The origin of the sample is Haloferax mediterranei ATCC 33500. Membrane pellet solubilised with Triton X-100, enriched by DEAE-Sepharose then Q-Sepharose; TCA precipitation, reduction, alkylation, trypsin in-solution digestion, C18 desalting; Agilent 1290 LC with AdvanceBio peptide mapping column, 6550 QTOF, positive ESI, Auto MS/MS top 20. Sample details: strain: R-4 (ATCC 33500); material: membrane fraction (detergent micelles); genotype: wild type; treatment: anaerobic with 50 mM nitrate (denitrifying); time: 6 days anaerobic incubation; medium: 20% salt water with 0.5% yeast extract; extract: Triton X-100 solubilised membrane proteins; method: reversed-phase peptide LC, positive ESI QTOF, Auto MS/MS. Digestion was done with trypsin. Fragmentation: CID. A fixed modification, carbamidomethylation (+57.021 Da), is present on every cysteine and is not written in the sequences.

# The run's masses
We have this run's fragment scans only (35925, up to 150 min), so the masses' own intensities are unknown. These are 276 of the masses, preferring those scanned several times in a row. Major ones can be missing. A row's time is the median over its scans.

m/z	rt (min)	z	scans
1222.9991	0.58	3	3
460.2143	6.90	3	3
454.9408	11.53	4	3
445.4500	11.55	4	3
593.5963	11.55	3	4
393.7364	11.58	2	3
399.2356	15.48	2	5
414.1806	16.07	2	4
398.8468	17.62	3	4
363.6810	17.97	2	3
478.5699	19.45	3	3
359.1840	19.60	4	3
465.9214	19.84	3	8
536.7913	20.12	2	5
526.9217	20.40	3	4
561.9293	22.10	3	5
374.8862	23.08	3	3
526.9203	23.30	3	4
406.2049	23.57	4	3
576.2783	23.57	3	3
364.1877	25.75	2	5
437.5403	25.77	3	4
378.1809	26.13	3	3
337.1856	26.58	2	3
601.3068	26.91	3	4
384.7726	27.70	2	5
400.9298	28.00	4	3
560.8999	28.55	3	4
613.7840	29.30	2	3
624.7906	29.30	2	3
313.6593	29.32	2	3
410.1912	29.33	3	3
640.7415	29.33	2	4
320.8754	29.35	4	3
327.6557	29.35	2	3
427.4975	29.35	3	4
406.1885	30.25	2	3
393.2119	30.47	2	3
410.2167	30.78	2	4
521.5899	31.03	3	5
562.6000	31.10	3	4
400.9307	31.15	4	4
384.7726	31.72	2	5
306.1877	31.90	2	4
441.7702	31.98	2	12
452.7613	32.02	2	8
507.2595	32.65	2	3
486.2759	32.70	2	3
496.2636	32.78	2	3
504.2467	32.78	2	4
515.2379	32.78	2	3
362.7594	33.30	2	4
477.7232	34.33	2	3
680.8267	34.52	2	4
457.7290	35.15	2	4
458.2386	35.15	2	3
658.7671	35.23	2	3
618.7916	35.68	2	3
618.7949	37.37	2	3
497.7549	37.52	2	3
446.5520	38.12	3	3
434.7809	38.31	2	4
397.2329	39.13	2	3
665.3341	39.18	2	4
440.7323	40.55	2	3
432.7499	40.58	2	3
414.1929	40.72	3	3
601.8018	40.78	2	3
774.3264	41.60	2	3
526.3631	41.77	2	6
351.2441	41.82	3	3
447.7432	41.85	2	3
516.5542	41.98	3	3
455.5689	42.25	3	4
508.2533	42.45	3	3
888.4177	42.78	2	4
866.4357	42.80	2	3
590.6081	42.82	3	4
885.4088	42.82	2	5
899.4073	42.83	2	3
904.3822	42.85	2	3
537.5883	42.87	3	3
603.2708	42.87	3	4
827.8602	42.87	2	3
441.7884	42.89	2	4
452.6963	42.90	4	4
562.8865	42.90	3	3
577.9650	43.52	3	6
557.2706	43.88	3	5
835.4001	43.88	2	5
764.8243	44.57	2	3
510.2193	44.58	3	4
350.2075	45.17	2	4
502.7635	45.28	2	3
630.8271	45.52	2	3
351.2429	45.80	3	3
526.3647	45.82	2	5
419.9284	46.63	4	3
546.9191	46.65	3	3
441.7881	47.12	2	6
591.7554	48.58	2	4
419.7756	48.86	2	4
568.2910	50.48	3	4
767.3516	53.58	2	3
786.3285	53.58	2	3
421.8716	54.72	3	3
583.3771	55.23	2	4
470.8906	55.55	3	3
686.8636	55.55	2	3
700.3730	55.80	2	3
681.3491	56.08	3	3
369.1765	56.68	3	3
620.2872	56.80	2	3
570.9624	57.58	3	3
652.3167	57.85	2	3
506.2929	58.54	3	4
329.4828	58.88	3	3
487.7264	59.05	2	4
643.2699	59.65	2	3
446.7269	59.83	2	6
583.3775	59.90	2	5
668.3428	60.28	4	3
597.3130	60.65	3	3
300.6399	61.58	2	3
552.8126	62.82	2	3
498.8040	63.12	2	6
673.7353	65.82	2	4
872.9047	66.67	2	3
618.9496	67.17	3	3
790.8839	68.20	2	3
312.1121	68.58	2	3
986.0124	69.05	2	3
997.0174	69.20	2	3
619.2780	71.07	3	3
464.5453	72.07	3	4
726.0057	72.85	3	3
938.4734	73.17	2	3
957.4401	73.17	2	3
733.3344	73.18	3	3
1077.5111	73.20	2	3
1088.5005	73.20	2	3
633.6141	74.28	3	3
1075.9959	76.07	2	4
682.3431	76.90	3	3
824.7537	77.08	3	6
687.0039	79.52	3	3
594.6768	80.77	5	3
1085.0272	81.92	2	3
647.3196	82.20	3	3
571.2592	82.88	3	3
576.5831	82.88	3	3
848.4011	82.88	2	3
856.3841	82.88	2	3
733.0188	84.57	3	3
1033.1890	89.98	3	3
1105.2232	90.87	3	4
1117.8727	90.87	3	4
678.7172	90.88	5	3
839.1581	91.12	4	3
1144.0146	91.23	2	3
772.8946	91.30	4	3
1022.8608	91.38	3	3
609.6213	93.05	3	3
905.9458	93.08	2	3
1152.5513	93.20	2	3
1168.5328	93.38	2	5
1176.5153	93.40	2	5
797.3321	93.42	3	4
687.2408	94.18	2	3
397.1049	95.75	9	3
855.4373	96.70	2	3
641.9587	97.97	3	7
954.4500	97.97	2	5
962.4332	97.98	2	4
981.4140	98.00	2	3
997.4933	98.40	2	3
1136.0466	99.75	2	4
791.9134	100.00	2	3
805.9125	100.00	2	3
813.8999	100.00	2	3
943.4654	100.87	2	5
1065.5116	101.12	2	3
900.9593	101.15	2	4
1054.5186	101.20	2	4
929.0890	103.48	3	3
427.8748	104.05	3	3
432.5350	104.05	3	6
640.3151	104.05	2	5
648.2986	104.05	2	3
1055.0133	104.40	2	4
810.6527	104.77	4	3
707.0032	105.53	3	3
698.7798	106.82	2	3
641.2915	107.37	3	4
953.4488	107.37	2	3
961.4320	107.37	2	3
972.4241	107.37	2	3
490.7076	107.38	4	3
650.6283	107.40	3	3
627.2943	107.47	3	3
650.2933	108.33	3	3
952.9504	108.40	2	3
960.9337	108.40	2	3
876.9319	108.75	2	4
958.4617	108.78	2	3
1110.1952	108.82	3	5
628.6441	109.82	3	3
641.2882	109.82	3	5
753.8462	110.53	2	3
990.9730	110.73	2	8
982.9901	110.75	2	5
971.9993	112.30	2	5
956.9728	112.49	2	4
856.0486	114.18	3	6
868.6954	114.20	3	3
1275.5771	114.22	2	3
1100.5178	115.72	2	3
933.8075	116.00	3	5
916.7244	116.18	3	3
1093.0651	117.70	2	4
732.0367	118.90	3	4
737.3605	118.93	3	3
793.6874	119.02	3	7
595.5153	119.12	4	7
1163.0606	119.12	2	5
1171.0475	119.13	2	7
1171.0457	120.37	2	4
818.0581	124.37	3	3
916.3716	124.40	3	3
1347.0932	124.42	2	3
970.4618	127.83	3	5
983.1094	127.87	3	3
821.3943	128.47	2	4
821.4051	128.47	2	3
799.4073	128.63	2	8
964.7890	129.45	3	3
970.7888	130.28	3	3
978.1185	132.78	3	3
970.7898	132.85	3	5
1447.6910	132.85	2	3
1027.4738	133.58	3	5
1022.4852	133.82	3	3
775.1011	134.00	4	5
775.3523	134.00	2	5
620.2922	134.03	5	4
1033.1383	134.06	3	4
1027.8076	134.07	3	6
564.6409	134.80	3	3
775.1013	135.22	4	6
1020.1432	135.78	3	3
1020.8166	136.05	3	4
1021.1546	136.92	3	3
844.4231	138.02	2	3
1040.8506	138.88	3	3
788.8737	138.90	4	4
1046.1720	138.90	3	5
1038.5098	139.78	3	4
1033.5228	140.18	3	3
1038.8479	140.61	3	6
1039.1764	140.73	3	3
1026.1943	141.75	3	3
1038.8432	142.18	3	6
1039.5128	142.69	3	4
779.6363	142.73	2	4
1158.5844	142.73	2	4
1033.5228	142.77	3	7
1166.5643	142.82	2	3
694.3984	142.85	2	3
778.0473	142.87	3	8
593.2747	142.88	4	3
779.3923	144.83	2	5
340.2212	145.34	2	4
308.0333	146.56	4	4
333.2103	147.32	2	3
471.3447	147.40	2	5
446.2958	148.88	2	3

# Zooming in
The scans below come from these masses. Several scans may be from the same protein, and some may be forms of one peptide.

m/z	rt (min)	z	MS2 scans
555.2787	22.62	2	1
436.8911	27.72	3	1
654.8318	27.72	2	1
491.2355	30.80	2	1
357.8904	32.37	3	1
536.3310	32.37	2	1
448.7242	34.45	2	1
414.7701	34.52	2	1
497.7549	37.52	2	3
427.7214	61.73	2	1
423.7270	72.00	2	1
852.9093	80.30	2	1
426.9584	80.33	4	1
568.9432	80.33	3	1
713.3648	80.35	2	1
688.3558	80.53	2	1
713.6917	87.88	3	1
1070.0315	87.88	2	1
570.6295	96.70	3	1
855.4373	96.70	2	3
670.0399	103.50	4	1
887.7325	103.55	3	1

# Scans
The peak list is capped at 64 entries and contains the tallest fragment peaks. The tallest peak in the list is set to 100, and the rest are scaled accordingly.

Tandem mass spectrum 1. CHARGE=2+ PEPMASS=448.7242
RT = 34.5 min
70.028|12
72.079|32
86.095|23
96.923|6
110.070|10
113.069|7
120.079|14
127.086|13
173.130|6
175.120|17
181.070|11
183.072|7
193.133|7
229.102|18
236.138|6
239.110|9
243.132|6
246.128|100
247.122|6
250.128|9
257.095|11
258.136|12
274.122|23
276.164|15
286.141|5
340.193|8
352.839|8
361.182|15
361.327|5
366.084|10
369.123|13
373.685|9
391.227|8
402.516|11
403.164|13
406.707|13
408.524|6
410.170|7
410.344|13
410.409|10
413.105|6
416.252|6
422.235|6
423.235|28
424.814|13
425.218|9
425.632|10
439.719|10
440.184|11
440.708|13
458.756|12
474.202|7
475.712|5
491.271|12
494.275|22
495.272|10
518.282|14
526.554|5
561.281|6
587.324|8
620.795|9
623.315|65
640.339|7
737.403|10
Peaks accounted for: Imm-L/I (86.095); Imm-F (120.079); y1 (175.120); a2 (246.128); b2 (274.122); y2 (276.164); b3 (403.164); y3 (423.235); prec-H2O 2+ (439.719); b4 (474.202); y4 (494.275); y5 (623.315)
Shortlist: {"CIEAFTR": "probable, 90%"}
Source protein: HEAT repeat domain-containing protein (HFX_1018, I3R3C6)

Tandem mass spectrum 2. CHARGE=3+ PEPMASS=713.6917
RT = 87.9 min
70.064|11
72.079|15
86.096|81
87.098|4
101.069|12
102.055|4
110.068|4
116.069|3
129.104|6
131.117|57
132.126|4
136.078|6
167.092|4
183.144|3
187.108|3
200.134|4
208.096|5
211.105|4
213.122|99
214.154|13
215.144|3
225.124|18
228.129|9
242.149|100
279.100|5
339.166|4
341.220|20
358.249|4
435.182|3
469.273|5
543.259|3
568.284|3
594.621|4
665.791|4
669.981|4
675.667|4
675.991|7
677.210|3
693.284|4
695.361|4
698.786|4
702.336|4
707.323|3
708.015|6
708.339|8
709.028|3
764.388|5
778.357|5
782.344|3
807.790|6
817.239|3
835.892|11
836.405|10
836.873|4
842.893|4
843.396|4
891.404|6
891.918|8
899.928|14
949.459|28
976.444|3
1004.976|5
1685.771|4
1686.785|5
Peaks accounted for: Imm-P (70.064); Imm-V (72.079); Imm-L/I (86.096); Imm-L/I isotope (87.098); Imm-Q (101.069); Imm-H (110.068); y1 (116.069); Imm-Y (136.078); y2 (213.122); a2 (214.154); b2-NH3 (225.124); b2 (242.149); b3 (341.220); b4 (469.273); y17 3+ (675.991); prec-NH3 3+ (708.015); y14 2+ (835.892); y15-NH3 2+ (891.404); y15 2+ (899.928); y16 2+ (949.459); y8 (976.444); y17-NH3 2+ (1004.976)
Shortlist: {"LQVQGFYDVLGHYKDYPP": "probable, 90%"}
Source protein: HEAT repeat domain-containing protein (HFX_1018, I3R3C6)

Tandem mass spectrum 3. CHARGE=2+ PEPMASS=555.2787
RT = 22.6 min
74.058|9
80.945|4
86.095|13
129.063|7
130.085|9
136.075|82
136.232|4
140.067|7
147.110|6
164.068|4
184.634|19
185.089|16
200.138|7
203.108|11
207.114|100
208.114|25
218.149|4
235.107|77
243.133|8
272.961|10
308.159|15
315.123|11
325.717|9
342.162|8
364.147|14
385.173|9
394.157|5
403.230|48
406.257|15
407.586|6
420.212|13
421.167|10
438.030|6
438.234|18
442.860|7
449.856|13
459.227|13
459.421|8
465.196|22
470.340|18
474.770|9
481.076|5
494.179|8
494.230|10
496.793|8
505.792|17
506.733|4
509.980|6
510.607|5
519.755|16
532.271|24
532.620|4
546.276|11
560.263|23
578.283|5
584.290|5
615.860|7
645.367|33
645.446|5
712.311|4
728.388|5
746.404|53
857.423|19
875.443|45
Peaks accounted for: Imm-L/I (86.095); y1-NH3 (130.085); Imm-Y (136.075); y2-H2O (200.138); a2 (207.114); y2 (218.149); b2 (235.107); internal-IE (243.133); b3 (364.147); internal-YET (394.157); y4 (403.230); y8 2+ (438.234); b4 (465.196); y9 2+ (519.755); y5 (532.271); prec-H2O 2+ (546.276); b5-H2O (560.263); b5 (578.283); y6 (645.367); y7-H2O (728.388); y7 (746.404); y8-H2O (857.423); y8 (875.443)
Shortlist: {"AYETIEGQAK": "confident, 99%"}
Source protein: HEAT repeat domain-containing protein (HFX_1018, I3R3C6)

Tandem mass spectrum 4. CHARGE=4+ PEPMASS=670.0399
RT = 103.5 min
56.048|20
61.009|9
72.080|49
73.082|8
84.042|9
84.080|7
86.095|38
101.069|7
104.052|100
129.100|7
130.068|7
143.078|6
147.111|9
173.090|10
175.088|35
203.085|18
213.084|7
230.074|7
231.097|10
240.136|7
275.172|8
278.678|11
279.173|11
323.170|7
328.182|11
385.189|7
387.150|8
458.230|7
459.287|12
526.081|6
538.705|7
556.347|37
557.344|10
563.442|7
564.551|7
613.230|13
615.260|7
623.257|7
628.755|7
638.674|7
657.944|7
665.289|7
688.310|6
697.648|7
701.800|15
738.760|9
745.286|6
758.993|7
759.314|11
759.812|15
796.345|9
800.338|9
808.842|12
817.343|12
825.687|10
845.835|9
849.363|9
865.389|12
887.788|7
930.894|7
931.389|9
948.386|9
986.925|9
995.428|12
Peaks accounted for: Imm-V (72.080); Imm-V isotope (73.082); Imm-K-NH3 (84.080); Imm-L/I (86.095); Imm-M (104.052); y1 (147.111); a2 (175.088); b2 (203.085); y2 (275.172); y5 2+ (278.678); internal-AEEG (387.150); y4 (459.287); y5 (556.347); b7 (688.310); y12 2+ (701.800); y13 2+ (759.314); y13 2+ isotope (759.812); y14-NH3 2+ (800.338); y14 2+ (808.842); b8 (817.343); y15 2+ (865.389); y16 2+ (930.894); y16 2+ isotope (931.389); b9 (948.386); y17-NH3 2+ (986.925); y17 2+ (995.428)
Shortlist: {"MAAEEGVEMLVDYVDSDNDPALQK plus a calcium ion in place of two protons (+37.947 Da), site not determined": "possible, 40%"}
Source protein: HEAT repeat domain-containing protein (HFX_1018, I3R3C6), if the peptide is right

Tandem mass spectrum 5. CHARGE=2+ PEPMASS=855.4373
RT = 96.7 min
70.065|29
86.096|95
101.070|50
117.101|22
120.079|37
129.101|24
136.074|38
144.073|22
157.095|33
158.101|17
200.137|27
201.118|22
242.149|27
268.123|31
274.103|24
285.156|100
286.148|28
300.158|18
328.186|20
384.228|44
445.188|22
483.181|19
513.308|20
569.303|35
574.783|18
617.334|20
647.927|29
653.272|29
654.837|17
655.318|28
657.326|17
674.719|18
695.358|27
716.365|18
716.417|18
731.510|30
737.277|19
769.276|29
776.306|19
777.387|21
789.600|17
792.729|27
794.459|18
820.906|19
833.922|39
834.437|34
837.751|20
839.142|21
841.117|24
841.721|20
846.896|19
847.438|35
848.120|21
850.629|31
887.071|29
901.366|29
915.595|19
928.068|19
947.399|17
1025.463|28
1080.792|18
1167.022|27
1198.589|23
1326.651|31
Peaks accounted for: Imm-L/I (86.096); Imm-Q (101.070); Imm-F (120.079); a1 (129.101); Imm-Y (136.074); b1 (157.095); b2 (285.156); internal-DVL (328.186); b3 (384.228); b5 (569.303); y5 (617.334); y11-NH3 2+ (655.318); b6 (716.365); y6 (716.417); y13 2+ (777.387); y10 (1198.589); y11 (1326.651)
Shortlist: {"[Carbamyl]-LQVQGFYDVLGHYK": "probable, 90%"}
Source protein: HEAT repeat domain-containing protein (HFX_1018, I3R3C6)

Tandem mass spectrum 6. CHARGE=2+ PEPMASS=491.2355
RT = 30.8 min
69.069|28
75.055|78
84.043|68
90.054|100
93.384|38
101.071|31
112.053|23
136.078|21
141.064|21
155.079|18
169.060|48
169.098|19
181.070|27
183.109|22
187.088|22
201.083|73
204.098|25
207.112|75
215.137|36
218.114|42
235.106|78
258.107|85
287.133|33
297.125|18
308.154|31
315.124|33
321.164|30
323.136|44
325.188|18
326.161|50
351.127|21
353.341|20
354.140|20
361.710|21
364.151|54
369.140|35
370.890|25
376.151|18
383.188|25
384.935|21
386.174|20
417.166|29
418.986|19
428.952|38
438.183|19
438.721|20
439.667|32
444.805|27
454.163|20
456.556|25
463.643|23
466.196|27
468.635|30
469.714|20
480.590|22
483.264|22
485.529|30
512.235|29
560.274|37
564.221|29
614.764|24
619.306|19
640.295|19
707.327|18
Peaks accounted for: y1 (90.054); Imm-Q (101.071); Imm-Y (136.078); a2 (207.112); y2 (218.114); b2 (235.106); y3-NH3 (258.107); b3 (364.151); b5-H2O (560.274); b6 (707.327)
Shortlist: {"AYETIEGQA": "probable, 90%"}
Source protein: HEAT repeat domain-containing protein (HFX_1018, I3R3C6)

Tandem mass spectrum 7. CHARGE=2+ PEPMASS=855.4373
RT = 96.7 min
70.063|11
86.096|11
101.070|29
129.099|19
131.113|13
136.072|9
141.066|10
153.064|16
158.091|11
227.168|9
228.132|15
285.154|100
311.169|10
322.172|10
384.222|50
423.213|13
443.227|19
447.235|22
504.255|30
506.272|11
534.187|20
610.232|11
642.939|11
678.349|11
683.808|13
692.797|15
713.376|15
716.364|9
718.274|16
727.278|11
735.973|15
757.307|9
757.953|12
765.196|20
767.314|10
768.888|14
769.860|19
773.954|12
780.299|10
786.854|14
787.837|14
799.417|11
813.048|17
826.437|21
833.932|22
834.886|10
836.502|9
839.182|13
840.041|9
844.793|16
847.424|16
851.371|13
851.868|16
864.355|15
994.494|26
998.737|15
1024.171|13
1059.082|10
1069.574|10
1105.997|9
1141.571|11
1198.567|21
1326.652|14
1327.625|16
Same precursor as scan 5 and at about the same time. Shared peaks include that scan's b2, b3, b6, y10 and y11.
Peaks accounted for: Imm-L/I (86.096); Imm-Q (101.070); b2 (285.154); b3 (384.222); y3 (447.235); y4 (504.255); b6 (716.364); y13-NH3 2+ (768.888); y8 (994.494); y9 (1141.571); y10 (1198.567); y11 (1326.652)
Shortlist: {"[Carbamyl]-LQVQGFYDVLGHYK": "probable, 85%"}
Source protein: HEAT repeat domain-containing protein (HFX_1018, I3R3C6)

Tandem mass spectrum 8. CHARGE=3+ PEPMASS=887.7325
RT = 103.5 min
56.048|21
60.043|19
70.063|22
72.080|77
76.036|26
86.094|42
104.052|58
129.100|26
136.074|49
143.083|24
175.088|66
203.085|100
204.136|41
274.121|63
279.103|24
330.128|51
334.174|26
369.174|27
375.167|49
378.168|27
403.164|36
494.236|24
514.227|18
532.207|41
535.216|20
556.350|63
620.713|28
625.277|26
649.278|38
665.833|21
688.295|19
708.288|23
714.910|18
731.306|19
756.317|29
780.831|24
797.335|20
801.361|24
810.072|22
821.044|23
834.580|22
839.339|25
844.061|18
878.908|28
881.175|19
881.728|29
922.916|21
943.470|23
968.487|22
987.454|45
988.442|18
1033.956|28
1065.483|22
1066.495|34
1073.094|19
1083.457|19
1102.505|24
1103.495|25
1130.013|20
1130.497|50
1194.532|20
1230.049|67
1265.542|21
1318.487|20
Peaks accounted for: Imm-P (70.063); Imm-V (72.080); Imm-L/I (86.094); Imm-M (104.052); Imm-Y (136.074); a2 (175.088); b2 (203.085); b3 (274.121); internal-AEE (330.128); a4 (375.167); internal-VDY (378.168); b4 (403.164); y9 2+ (494.236); b5 (532.207); y5 (556.350); b7 (688.295); prec-H2O 3+ (881.728); y17 2+ (987.454); y19 2+ (1065.483); b10 (1083.457); y10 (1102.505); y20 2+ (1130.013); y21 2+ (1194.532); y22 2+ (1230.049); y23 2+ (1265.542)
Shortlist: {"MAAEEGVEMLVDYVDSDNDPALQK + a sodium ion in place of a proton (+21.982 Da) (site open)": "possible, 40%"}
Source protein: HEAT repeat domain-containing protein (HFX_1018, I3R3C6), if the peptide is right

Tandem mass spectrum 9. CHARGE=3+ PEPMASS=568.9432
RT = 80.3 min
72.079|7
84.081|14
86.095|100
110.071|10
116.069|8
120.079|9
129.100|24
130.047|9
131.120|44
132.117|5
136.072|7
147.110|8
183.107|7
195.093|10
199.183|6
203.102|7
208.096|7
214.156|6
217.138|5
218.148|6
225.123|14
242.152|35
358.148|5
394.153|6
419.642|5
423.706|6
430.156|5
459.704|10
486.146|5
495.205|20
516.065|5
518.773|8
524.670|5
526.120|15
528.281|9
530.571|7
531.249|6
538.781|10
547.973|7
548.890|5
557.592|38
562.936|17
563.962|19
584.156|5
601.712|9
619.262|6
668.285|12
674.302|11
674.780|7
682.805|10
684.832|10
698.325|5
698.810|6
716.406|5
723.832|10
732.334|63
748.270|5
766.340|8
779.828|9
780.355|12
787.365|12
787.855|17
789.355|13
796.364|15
Peaks accounted for: Imm-V (72.079); Imm-K-NH3 (84.081); Imm-L/I (86.095); Imm-H (110.071); Imm-F (120.079); y1-H2O (129.100); y1 (147.110); a2 (214.156); b2-NH3 (225.123); b2 (242.152); internal-GHY (358.148); y13 3+ (531.249); prec-H2O 3+ (562.936); y11-NH3 2+ (674.302); y11 2+ (682.805); b12 2+ (698.325); y6 (716.406); y12-NH3 2+ (723.832); y12 2+ (732.334); y13-H2O 2+ (787.365); y13-NH3 2+ (787.855); y13 2+ (796.364)
Shortlist: {"LQVQGFYDVLGHYK plus a potassium ion in place of a proton (+37.956 Da), site not determined": "possible, 40%"}
Source protein: HEAT repeat domain-containing protein (HFX_1018, I3R3C6), if the peptide is right

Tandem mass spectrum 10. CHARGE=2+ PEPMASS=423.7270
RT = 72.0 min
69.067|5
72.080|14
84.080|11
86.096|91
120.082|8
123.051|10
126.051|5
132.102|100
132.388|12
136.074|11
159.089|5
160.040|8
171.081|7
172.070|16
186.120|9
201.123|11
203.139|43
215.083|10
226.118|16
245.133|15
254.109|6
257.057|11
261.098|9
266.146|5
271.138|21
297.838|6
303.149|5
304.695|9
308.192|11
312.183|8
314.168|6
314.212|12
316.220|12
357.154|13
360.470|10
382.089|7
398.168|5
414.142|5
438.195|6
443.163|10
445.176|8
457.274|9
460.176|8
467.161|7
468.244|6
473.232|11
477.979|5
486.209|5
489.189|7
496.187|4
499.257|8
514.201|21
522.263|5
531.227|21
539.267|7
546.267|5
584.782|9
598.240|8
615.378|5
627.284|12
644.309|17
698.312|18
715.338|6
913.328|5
Peaks accounted for: Imm-V (72.080); Imm-L/I (86.096); y1 (132.102); b2 (172.070); y2 (203.139); internal-MI (245.133); b3-NH3 (254.109); b3 (271.138); y3 (316.220); b5-NH3 (514.201); b5 (531.227); b6-NH3 (627.284); b6 (644.309); b7-NH3 (698.312); b7 (715.338)
Shortlist: {"GNVEMIAL": "probable, 95%"}
Source protein: HEAT repeat domain-containing protein (HFX_1018, I3R3C6)

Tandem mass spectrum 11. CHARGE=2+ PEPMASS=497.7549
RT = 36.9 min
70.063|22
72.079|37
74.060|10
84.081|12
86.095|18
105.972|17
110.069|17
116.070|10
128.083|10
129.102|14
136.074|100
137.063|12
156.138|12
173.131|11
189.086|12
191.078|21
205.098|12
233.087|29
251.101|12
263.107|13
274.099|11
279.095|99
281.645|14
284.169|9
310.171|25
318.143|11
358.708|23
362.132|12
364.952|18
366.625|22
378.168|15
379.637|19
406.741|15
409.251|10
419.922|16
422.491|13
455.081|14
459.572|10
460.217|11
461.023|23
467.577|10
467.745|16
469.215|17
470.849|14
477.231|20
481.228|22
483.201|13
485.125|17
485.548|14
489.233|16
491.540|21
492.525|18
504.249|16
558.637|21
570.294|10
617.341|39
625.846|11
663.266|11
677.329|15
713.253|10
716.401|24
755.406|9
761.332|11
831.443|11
Peaks accounted for: Imm-V (72.079); Imm-K-NH3 (84.081); Imm-L/I (86.095); Imm-H (110.069); y1-H2O (129.102); Imm-Y (136.074); a2 (251.101); b2 (279.095); y2 (310.171); y6 2+ (358.708); b3 (378.168); prec-NH3 2+ (489.233); y4 (504.249); y5 (617.341); y6 (716.401); y7 (831.443)
Shortlist: {"YDVLGHYK": "probable, 95%"}
Source protein: HEAT repeat domain-containing protein (HFX_1018, I3R3C6)

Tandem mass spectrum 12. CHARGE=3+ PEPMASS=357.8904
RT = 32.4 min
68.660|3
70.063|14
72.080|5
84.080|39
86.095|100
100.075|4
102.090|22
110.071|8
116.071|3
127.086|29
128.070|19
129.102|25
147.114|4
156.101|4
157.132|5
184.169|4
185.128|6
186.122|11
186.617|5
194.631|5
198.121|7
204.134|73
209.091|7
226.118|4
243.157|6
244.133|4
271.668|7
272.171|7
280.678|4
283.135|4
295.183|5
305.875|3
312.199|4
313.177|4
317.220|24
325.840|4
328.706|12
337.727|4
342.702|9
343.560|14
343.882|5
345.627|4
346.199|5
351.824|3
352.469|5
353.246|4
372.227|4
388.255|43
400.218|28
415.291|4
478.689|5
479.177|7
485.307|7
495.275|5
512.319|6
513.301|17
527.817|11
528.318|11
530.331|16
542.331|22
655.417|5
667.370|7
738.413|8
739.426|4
Peaks accounted for: Imm-V (72.080); Imm-K-NH3 (84.080); Imm-L/I (86.095); y1-H2O (129.102); y1 (147.114); internal-AI-CO (157.132); internal-AI (185.128); y2-H2O (186.122); y4 2+ (194.631); y2 (204.134); b2-H2O (226.118); b2 (244.133); y5-NH3 2+ (271.668); b3-H2O (283.135); y3 (317.220); b6 2+ (342.702); y4 (388.255); b4 (400.218); a5 (485.307); b5 (513.301); y5-NH3 (542.331); y6-NH3 (655.417); b6-NH3 (667.370); b7-NH3 (738.413)
Shortlist: {"DKGVIK[Carbamyl]AIGK": "probable, 90%"}
Source protein: HEAT repeat domain-containing protein (HFX_1018, I3R3C6)

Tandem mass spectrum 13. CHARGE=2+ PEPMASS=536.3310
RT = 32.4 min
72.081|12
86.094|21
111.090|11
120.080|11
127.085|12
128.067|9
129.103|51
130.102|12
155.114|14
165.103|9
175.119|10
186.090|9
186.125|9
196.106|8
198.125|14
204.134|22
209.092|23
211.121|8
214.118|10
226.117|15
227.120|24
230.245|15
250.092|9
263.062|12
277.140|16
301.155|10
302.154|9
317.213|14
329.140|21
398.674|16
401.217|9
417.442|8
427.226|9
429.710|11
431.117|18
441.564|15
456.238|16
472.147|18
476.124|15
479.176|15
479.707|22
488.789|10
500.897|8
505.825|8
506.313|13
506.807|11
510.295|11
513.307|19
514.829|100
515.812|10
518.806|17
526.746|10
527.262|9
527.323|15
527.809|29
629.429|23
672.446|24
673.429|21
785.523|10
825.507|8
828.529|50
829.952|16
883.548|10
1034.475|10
The same neutral mass as scan 12, in a different charge state and at about the same time. Recurring here: scan 12's b5, y2 and y3.
Peaks accounted for: Imm-V (72.081); Imm-L/I (86.094); y1-H2O (129.103); y2-H2O (186.125); y2 (204.134); b2-H2O (226.117); b3 (301.155); y3 (317.213); b5 (513.307); prec-H2O 2+ (527.323); prec-NH3 2+ (527.809); y6 (672.446); y8 (828.529)
Shortlist: {"DKGVIK[Carbamyl]AIGK": "probable, 90%"}
Source protein: HEAT repeat domain-containing protein (HFX_1018, I3R3C6)

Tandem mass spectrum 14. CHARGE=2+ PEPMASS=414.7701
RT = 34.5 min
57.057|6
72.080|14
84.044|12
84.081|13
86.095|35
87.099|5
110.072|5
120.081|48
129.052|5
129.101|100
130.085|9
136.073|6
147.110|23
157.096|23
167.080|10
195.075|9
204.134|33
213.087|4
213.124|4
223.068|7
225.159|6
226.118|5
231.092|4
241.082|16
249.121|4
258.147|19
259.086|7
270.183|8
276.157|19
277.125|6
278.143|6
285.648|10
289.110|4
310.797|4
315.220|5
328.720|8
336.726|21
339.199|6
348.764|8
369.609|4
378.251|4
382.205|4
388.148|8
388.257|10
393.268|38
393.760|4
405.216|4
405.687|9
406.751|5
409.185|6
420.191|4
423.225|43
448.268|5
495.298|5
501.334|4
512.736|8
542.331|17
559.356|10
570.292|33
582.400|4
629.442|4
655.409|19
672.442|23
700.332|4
Relative to scan 13, the neutral mass is about 243.12 Da lighter. Shared peaks include scan 13's y2 and y6. Shifted by that mass: that scan's b5 to 270.183 (b3 here).
Peaks accounted for: Imm-V (72.080); Imm-K-NH3 (84.081); Imm-L/I (86.095); Imm-L/I isotope (87.099); a2 (129.101); y1-NH3 (130.085); y1 (147.110); b2 (157.096); y2 (204.134); b3 (270.183); y6 2+ (336.726); y4 (388.257); b5-NH3 (495.298); y5-NH3 (542.331); y5 (559.356); y6-NH3 (655.409); y6 (672.442)
Shortlist: {"GVIK[Carbamyl]AIGK": "probable, 90%"}
Source protein: HEAT repeat domain-containing protein (HFX_1018, I3R3C6)

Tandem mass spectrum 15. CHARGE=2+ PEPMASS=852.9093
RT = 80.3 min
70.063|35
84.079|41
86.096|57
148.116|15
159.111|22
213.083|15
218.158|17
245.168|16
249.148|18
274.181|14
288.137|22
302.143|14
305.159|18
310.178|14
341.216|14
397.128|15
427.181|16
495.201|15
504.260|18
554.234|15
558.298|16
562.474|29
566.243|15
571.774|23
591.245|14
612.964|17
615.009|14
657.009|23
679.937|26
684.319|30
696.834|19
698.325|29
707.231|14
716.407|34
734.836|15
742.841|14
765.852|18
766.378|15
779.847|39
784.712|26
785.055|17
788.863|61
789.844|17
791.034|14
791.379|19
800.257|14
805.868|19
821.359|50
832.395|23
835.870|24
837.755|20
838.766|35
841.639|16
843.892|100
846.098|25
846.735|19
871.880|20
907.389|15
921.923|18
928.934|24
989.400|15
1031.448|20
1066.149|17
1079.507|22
Peaks accounted for: -
Shortlist: not identified

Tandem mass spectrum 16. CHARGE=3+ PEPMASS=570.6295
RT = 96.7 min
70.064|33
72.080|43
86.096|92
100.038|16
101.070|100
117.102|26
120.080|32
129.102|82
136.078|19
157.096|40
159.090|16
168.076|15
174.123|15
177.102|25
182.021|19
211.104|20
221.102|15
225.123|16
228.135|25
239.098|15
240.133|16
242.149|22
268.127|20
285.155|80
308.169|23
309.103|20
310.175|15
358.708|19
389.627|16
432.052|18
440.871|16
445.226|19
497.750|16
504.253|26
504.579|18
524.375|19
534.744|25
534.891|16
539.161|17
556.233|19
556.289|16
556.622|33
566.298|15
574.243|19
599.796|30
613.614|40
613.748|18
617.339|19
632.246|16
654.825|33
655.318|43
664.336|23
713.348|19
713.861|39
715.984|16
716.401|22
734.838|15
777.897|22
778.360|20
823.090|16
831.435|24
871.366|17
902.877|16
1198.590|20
Same neutral mass as scan 5, at another charge and at about the same time. Shared peaks include scan 5's b1, b2, y5, y6 and y10.
Peaks accounted for: Imm-V (72.080); Imm-L/I (86.096); Imm-Q (101.070); Imm-F (120.080); a1 (129.102); Imm-Y (136.078); b1 (157.096); internal-QV (228.135); b2-NH3 (268.127); b2 (285.155); internal-LGH (308.169); y2 (310.175); y6 2+ (358.708); y8 2+ (497.750); y4 (504.253); y10 2+ (599.796); y5 (617.339); y11-H2O 2+ (654.825); y11-NH3 2+ (655.318); y12 2+ (713.348); y6 (716.401); y7 (831.435); y10 (1198.590)
Shortlist: {"[Carbamyl]-LQVQGFYDVLGHYK": "likely, 80%"}
Source protein: HEAT repeat domain-containing protein (HFX_1018, I3R3C6), if the peptide is right

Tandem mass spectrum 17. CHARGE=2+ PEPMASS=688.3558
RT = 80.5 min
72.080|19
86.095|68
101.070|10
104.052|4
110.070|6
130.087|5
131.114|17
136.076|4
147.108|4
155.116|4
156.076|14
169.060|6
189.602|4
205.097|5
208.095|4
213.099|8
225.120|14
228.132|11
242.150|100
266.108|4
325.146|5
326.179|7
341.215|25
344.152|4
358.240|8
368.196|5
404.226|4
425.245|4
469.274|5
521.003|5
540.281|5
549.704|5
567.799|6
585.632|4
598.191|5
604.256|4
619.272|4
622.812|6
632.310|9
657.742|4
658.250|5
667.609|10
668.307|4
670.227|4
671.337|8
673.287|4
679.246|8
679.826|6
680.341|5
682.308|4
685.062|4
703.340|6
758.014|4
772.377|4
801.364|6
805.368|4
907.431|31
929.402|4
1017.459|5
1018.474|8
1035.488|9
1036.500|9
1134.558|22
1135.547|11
Compared with scan 2, this peptide measures about 763.36 Da lighter. The peaks in common include that scan's b2, b3 and b4.
Peaks accounted for: Imm-V (72.080); Imm-L/I (86.095); Imm-Q (101.070); Imm-H (110.070); Imm-Y (136.076); y1 (156.076); internal-GF (205.097); y2 (213.099); b2-NH3 (225.120); internal-QV (228.132); b2 (242.150); y3 (326.179); b3 (341.215); y4 (425.245); b4 (469.274); y5 (540.281); y11-H2O 2+ (622.812); y6 (703.340); y8 (907.431); y9-H2O (1017.459); y9-NH3 (1018.474); y9 (1035.488); y9 isotope (1036.500); y10 (1134.558)
Shortlist: {"LQVQGFYDVLGH": "confident, 99%"}
Source protein: HEAT repeat domain-containing protein (HFX_1018, I3R3C6)

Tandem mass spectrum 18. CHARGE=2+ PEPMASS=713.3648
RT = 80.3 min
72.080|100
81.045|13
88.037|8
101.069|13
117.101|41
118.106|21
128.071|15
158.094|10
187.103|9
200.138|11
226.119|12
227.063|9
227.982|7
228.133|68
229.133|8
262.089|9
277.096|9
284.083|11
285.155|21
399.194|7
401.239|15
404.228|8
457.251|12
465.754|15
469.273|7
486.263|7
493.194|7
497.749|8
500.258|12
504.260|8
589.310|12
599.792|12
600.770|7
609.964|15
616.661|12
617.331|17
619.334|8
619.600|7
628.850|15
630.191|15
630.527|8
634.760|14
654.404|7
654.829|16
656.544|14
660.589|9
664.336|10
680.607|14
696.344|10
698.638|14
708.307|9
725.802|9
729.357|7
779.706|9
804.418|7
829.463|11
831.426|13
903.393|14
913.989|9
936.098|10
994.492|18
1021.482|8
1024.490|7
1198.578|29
Against scan 11, the neutral mass is about 431.22 Da heavier. Shared peaks include scan 11's y4, y5 and y7.
Peaks accounted for: Imm-V (72.080); Imm-D (88.037); Imm-Q (101.069); a2 (200.138); b2 (228.133); b3 (285.155); y8 2+ (497.749); y4 (504.260); y10 2+ (599.792); y5 (617.331); y11-H2O 2+ (654.829); y7 (831.426); y8 (994.492); y10 (1198.578)
Shortlist: {"VQGFYDVLGHYK": "confident, 99%"}
Source protein: HEAT repeat domain-containing protein (HFX_1018, I3R3C6)

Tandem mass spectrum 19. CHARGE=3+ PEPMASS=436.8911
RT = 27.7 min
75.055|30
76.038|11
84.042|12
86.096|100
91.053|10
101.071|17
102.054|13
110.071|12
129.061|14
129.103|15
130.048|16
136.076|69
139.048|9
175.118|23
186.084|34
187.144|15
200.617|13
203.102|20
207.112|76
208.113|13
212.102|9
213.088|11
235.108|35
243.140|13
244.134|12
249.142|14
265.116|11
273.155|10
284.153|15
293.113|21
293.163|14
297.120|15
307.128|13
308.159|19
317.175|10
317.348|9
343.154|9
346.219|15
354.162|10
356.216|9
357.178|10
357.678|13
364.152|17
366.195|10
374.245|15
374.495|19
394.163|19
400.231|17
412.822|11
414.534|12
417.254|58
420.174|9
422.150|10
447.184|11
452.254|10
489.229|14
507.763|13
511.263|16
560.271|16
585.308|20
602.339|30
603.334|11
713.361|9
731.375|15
Compared with scan 3, the neutral mass is about 199.11 Da heavier. Shared peaks include scan 3's b2 and b3. Moved by the same mass: that scan's y2 to 417.254 (y3 here), y4 to 602.339 (y5 here), y5 to 731.375 (y6 here).
Peaks accounted for: Imm-L/I (86.096); Imm-Q (101.071); Imm-E (102.054); Imm-Y (136.076); y1 (175.118); y3-NH3 2+ (200.617); a2 (207.112); a2 isotope (208.113); b2 (235.108); internal-YE-CO (265.116); internal-YE (293.113); y5-NH3 2+ (293.163); y2 (346.219); y6-NH3 2+ (357.678); b3 (364.152); y6 2+ (366.195); internal-YET (394.163); y3-NH3 (400.231); y3 (417.254); b4-H2O (447.184); b5-H2O (560.271); y5-NH3 (585.308); y5 (602.339); y6-H2O (713.361); y6 (731.375)
Shortlist: {"AYETIEGQAK[Carbamyl]R": "probable, 90%"}
Source protein: HEAT repeat domain-containing protein (HFX_1018, I3R3C6)

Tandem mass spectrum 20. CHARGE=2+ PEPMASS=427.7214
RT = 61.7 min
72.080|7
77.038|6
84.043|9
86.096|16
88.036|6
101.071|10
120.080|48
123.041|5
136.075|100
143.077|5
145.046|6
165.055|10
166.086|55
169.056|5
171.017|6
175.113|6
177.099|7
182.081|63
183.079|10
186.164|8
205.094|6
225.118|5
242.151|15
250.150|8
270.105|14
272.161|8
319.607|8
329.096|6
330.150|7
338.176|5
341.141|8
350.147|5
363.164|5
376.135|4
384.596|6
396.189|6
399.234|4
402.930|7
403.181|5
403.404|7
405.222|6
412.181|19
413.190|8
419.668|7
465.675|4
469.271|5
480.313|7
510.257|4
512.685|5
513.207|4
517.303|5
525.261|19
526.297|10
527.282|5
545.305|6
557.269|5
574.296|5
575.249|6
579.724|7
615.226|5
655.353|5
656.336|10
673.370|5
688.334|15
Peaks accounted for: Imm-V (72.080); Imm-L/I (86.096); Imm-Q (101.071); Imm-F (120.080); Imm-Y (136.075); y1 (182.081); b2 (242.151); b4 (469.271); b5 (526.297); b6-H2O (655.353); b6-NH3 (656.336); b6 (673.370)
Shortlist: {"LQVQGFY": "probable, 90%"}
Source protein: HEAT repeat domain-containing protein (HFX_1018, I3R3C6)

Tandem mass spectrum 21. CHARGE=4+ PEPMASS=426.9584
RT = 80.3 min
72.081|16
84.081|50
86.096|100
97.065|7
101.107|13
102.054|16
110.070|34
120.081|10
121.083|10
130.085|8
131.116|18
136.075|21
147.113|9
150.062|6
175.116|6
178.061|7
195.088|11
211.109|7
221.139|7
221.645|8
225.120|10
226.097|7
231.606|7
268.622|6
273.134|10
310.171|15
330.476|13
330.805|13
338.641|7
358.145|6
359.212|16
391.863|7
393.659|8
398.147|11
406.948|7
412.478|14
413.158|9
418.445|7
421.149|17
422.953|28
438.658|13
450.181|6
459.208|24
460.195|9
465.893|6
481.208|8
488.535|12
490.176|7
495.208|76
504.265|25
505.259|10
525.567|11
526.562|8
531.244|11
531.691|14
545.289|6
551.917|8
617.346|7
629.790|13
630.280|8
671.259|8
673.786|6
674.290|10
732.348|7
Peaks accounted for: -
Shortlist: no confident match

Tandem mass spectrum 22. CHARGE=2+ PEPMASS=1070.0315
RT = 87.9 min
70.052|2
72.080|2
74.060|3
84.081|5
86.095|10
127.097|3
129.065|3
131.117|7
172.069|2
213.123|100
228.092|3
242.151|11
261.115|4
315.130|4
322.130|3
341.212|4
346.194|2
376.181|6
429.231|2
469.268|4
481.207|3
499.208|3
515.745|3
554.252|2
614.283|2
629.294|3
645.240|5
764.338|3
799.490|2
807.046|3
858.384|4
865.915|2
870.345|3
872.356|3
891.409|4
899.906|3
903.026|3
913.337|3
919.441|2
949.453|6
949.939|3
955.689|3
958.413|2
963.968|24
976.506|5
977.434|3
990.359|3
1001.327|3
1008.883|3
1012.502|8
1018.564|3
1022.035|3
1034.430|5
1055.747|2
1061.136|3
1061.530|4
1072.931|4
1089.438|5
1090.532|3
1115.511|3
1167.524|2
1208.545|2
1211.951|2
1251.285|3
Same neutral mass as scan 2, in a different charge state and at about the same time. Shared peaks include that scan's b2, b3, b4, y2 and y16 2+.
Peaks accounted for: Imm-V (72.080); Imm-K-NH3 (84.081); Imm-L/I (86.095); y2 (213.123); b2 (242.151); b3 (341.212); y3 (376.181); b4 (469.268); y15-NH3 2+ (891.409); y15 2+ (899.906); y7 (919.441); y16 2+ (949.453); b16 2+ (963.968); b17 2+ (1012.502); prec-NH3 2+ (1061.530)
Shortlist: {"LQVQGFYDVLGHYKDYPP": "possible, 55%"}
Source protein: HEAT repeat domain-containing protein (HFX_1018, I3R3C6), if the peptide is right

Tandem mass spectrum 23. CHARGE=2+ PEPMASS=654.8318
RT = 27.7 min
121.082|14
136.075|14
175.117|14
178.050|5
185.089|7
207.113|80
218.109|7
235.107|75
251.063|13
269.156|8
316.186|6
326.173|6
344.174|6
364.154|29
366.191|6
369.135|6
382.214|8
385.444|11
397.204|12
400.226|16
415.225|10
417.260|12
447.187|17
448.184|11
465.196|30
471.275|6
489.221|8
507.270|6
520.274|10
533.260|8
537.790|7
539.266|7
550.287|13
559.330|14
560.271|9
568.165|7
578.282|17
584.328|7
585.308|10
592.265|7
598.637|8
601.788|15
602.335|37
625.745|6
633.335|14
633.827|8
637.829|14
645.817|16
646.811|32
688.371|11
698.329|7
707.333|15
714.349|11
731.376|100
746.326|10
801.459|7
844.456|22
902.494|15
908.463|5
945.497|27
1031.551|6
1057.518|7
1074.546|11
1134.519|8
Same neutral mass as scan 19, in a different charge state and at about the same time. Recurring here: scan 19's b2, b3, y1, y3, y5, y6 and y6 2+.
Peaks accounted for: Imm-Y (136.075); y1 (175.117); a2 (207.113); b2 (235.107); b3 (364.154); y6 2+ (366.191); y3-NH3 (400.226); y3 (417.260); b4-H2O (447.187); b4 (465.196); y9 2+ (537.790); a5 (550.287); b5-H2O (560.271); b5 (578.282); y5-NH3 (585.308); y5 (602.335); prec-H2O 2+ (645.817); b6 (707.333); y6-NH3 (714.349); y6 (731.376); b7-H2O (746.326); y7 (844.456); y8 (945.497); y9-NH3 (1057.518); y9 (1074.546)
Shortlist: {"AYETIEGQAK[Carbamyl]R": "probable, 85%"}
Source protein: HEAT repeat domain-containing protein (HFX_1018, I3R3C6)

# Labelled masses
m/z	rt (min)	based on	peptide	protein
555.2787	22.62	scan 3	AYETIEGQAK	HEAT repeat domain-containing protein (I3R3C6)
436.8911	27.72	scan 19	AYETIEGQAK[Carbamyl]R	HEAT repeat domain-containing protein (I3R3C6)
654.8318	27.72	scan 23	AYETIEGQAK[Carbamyl]R	HEAT repeat domain-containing protein (I3R3C6)
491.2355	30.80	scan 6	AYETIEGQA	HEAT repeat domain-containing protein (I3R3C6)
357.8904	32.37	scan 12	DKGVIK[Carbamyl]AIGK	HEAT repeat domain-containing protein (I3R3C6)
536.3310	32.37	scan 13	DKGVIK[Carbamyl]AIGK	HEAT repeat domain-containing protein (I3R3C6)
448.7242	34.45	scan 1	CIEAFTR	HEAT repeat domain-containing protein (I3R3C6)
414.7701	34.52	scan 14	GVIK[Carbamyl]AIGK	HEAT repeat domain-containing protein (I3R3C6)
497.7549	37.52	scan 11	YDVLGHYK	HEAT repeat domain-containing protein (I3R3C6)
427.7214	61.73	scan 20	LQVQGFY	HEAT repeat domain-containing protein (I3R3C6)
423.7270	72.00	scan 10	GNVEMIAL	HEAT repeat domain-containing protein (I3R3C6)
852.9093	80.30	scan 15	not assigned	-
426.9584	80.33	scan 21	not assigned	-
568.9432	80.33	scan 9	LQVQGFYDVLGHYK + a potassium ion in place of a proton (+37.956 Da) (site open) (only a guess)	HEAT repeat domain-containing protein (I3R3C6), if the peptide is right
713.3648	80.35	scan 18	VQGFYDVLGHYK	HEAT repeat domain-containing protein (I3R3C6)
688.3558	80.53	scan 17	LQVQGFYDVLGH	HEAT repeat domain-containing protein (I3R3C6)
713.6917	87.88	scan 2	LQVQGFYDVLGHYKDYPP	HEAT repeat domain-containing protein (I3R3C6)
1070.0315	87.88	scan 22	LQVQGFYDVLGHYKDYPP (uncertain)	HEAT repeat domain-containing protein (I3R3C6), if the peptide is right
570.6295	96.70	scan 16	[Carbamyl]-LQVQGFYDVLGHYK (uncertain)	HEAT repeat domain-containing protein (I3R3C6), if the peptide is right
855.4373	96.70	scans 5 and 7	[Carbamyl]-LQVQGFYDVLGHYK	HEAT repeat domain-containing protein (I3R3C6)
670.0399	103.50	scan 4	MAAEEGVEMLVDYVDSDNDPALQK and a calcium ion in place of two protons (+37.947 Da), position not fixed by the fragments (only a guess)	HEAT repeat domain-containing protein (I3R3C6), if the peptide is right
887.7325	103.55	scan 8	MAAEEGVEMLVDYVDSDNDPALQK plus a sodium ion in place of a proton (+21.982 Da), site not determined (only a guess)	HEAT repeat domain-containing protein (I3R3C6), if the peptide is right

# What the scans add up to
- Scans 1, 2, 3, 5, 6, 7, 10, 11, 12, 13, 14, 17, 18, 19, 20 and 23: 13 peptides of HEAT repeat domain-containing protein (HFX_1018, I3R3C6). These scans cover residues 199-216, 228-235, 249-255, 261-271 and 273-282 of its 420 residues. Scans 4, 8, 9, 16 and 22 may belong here too.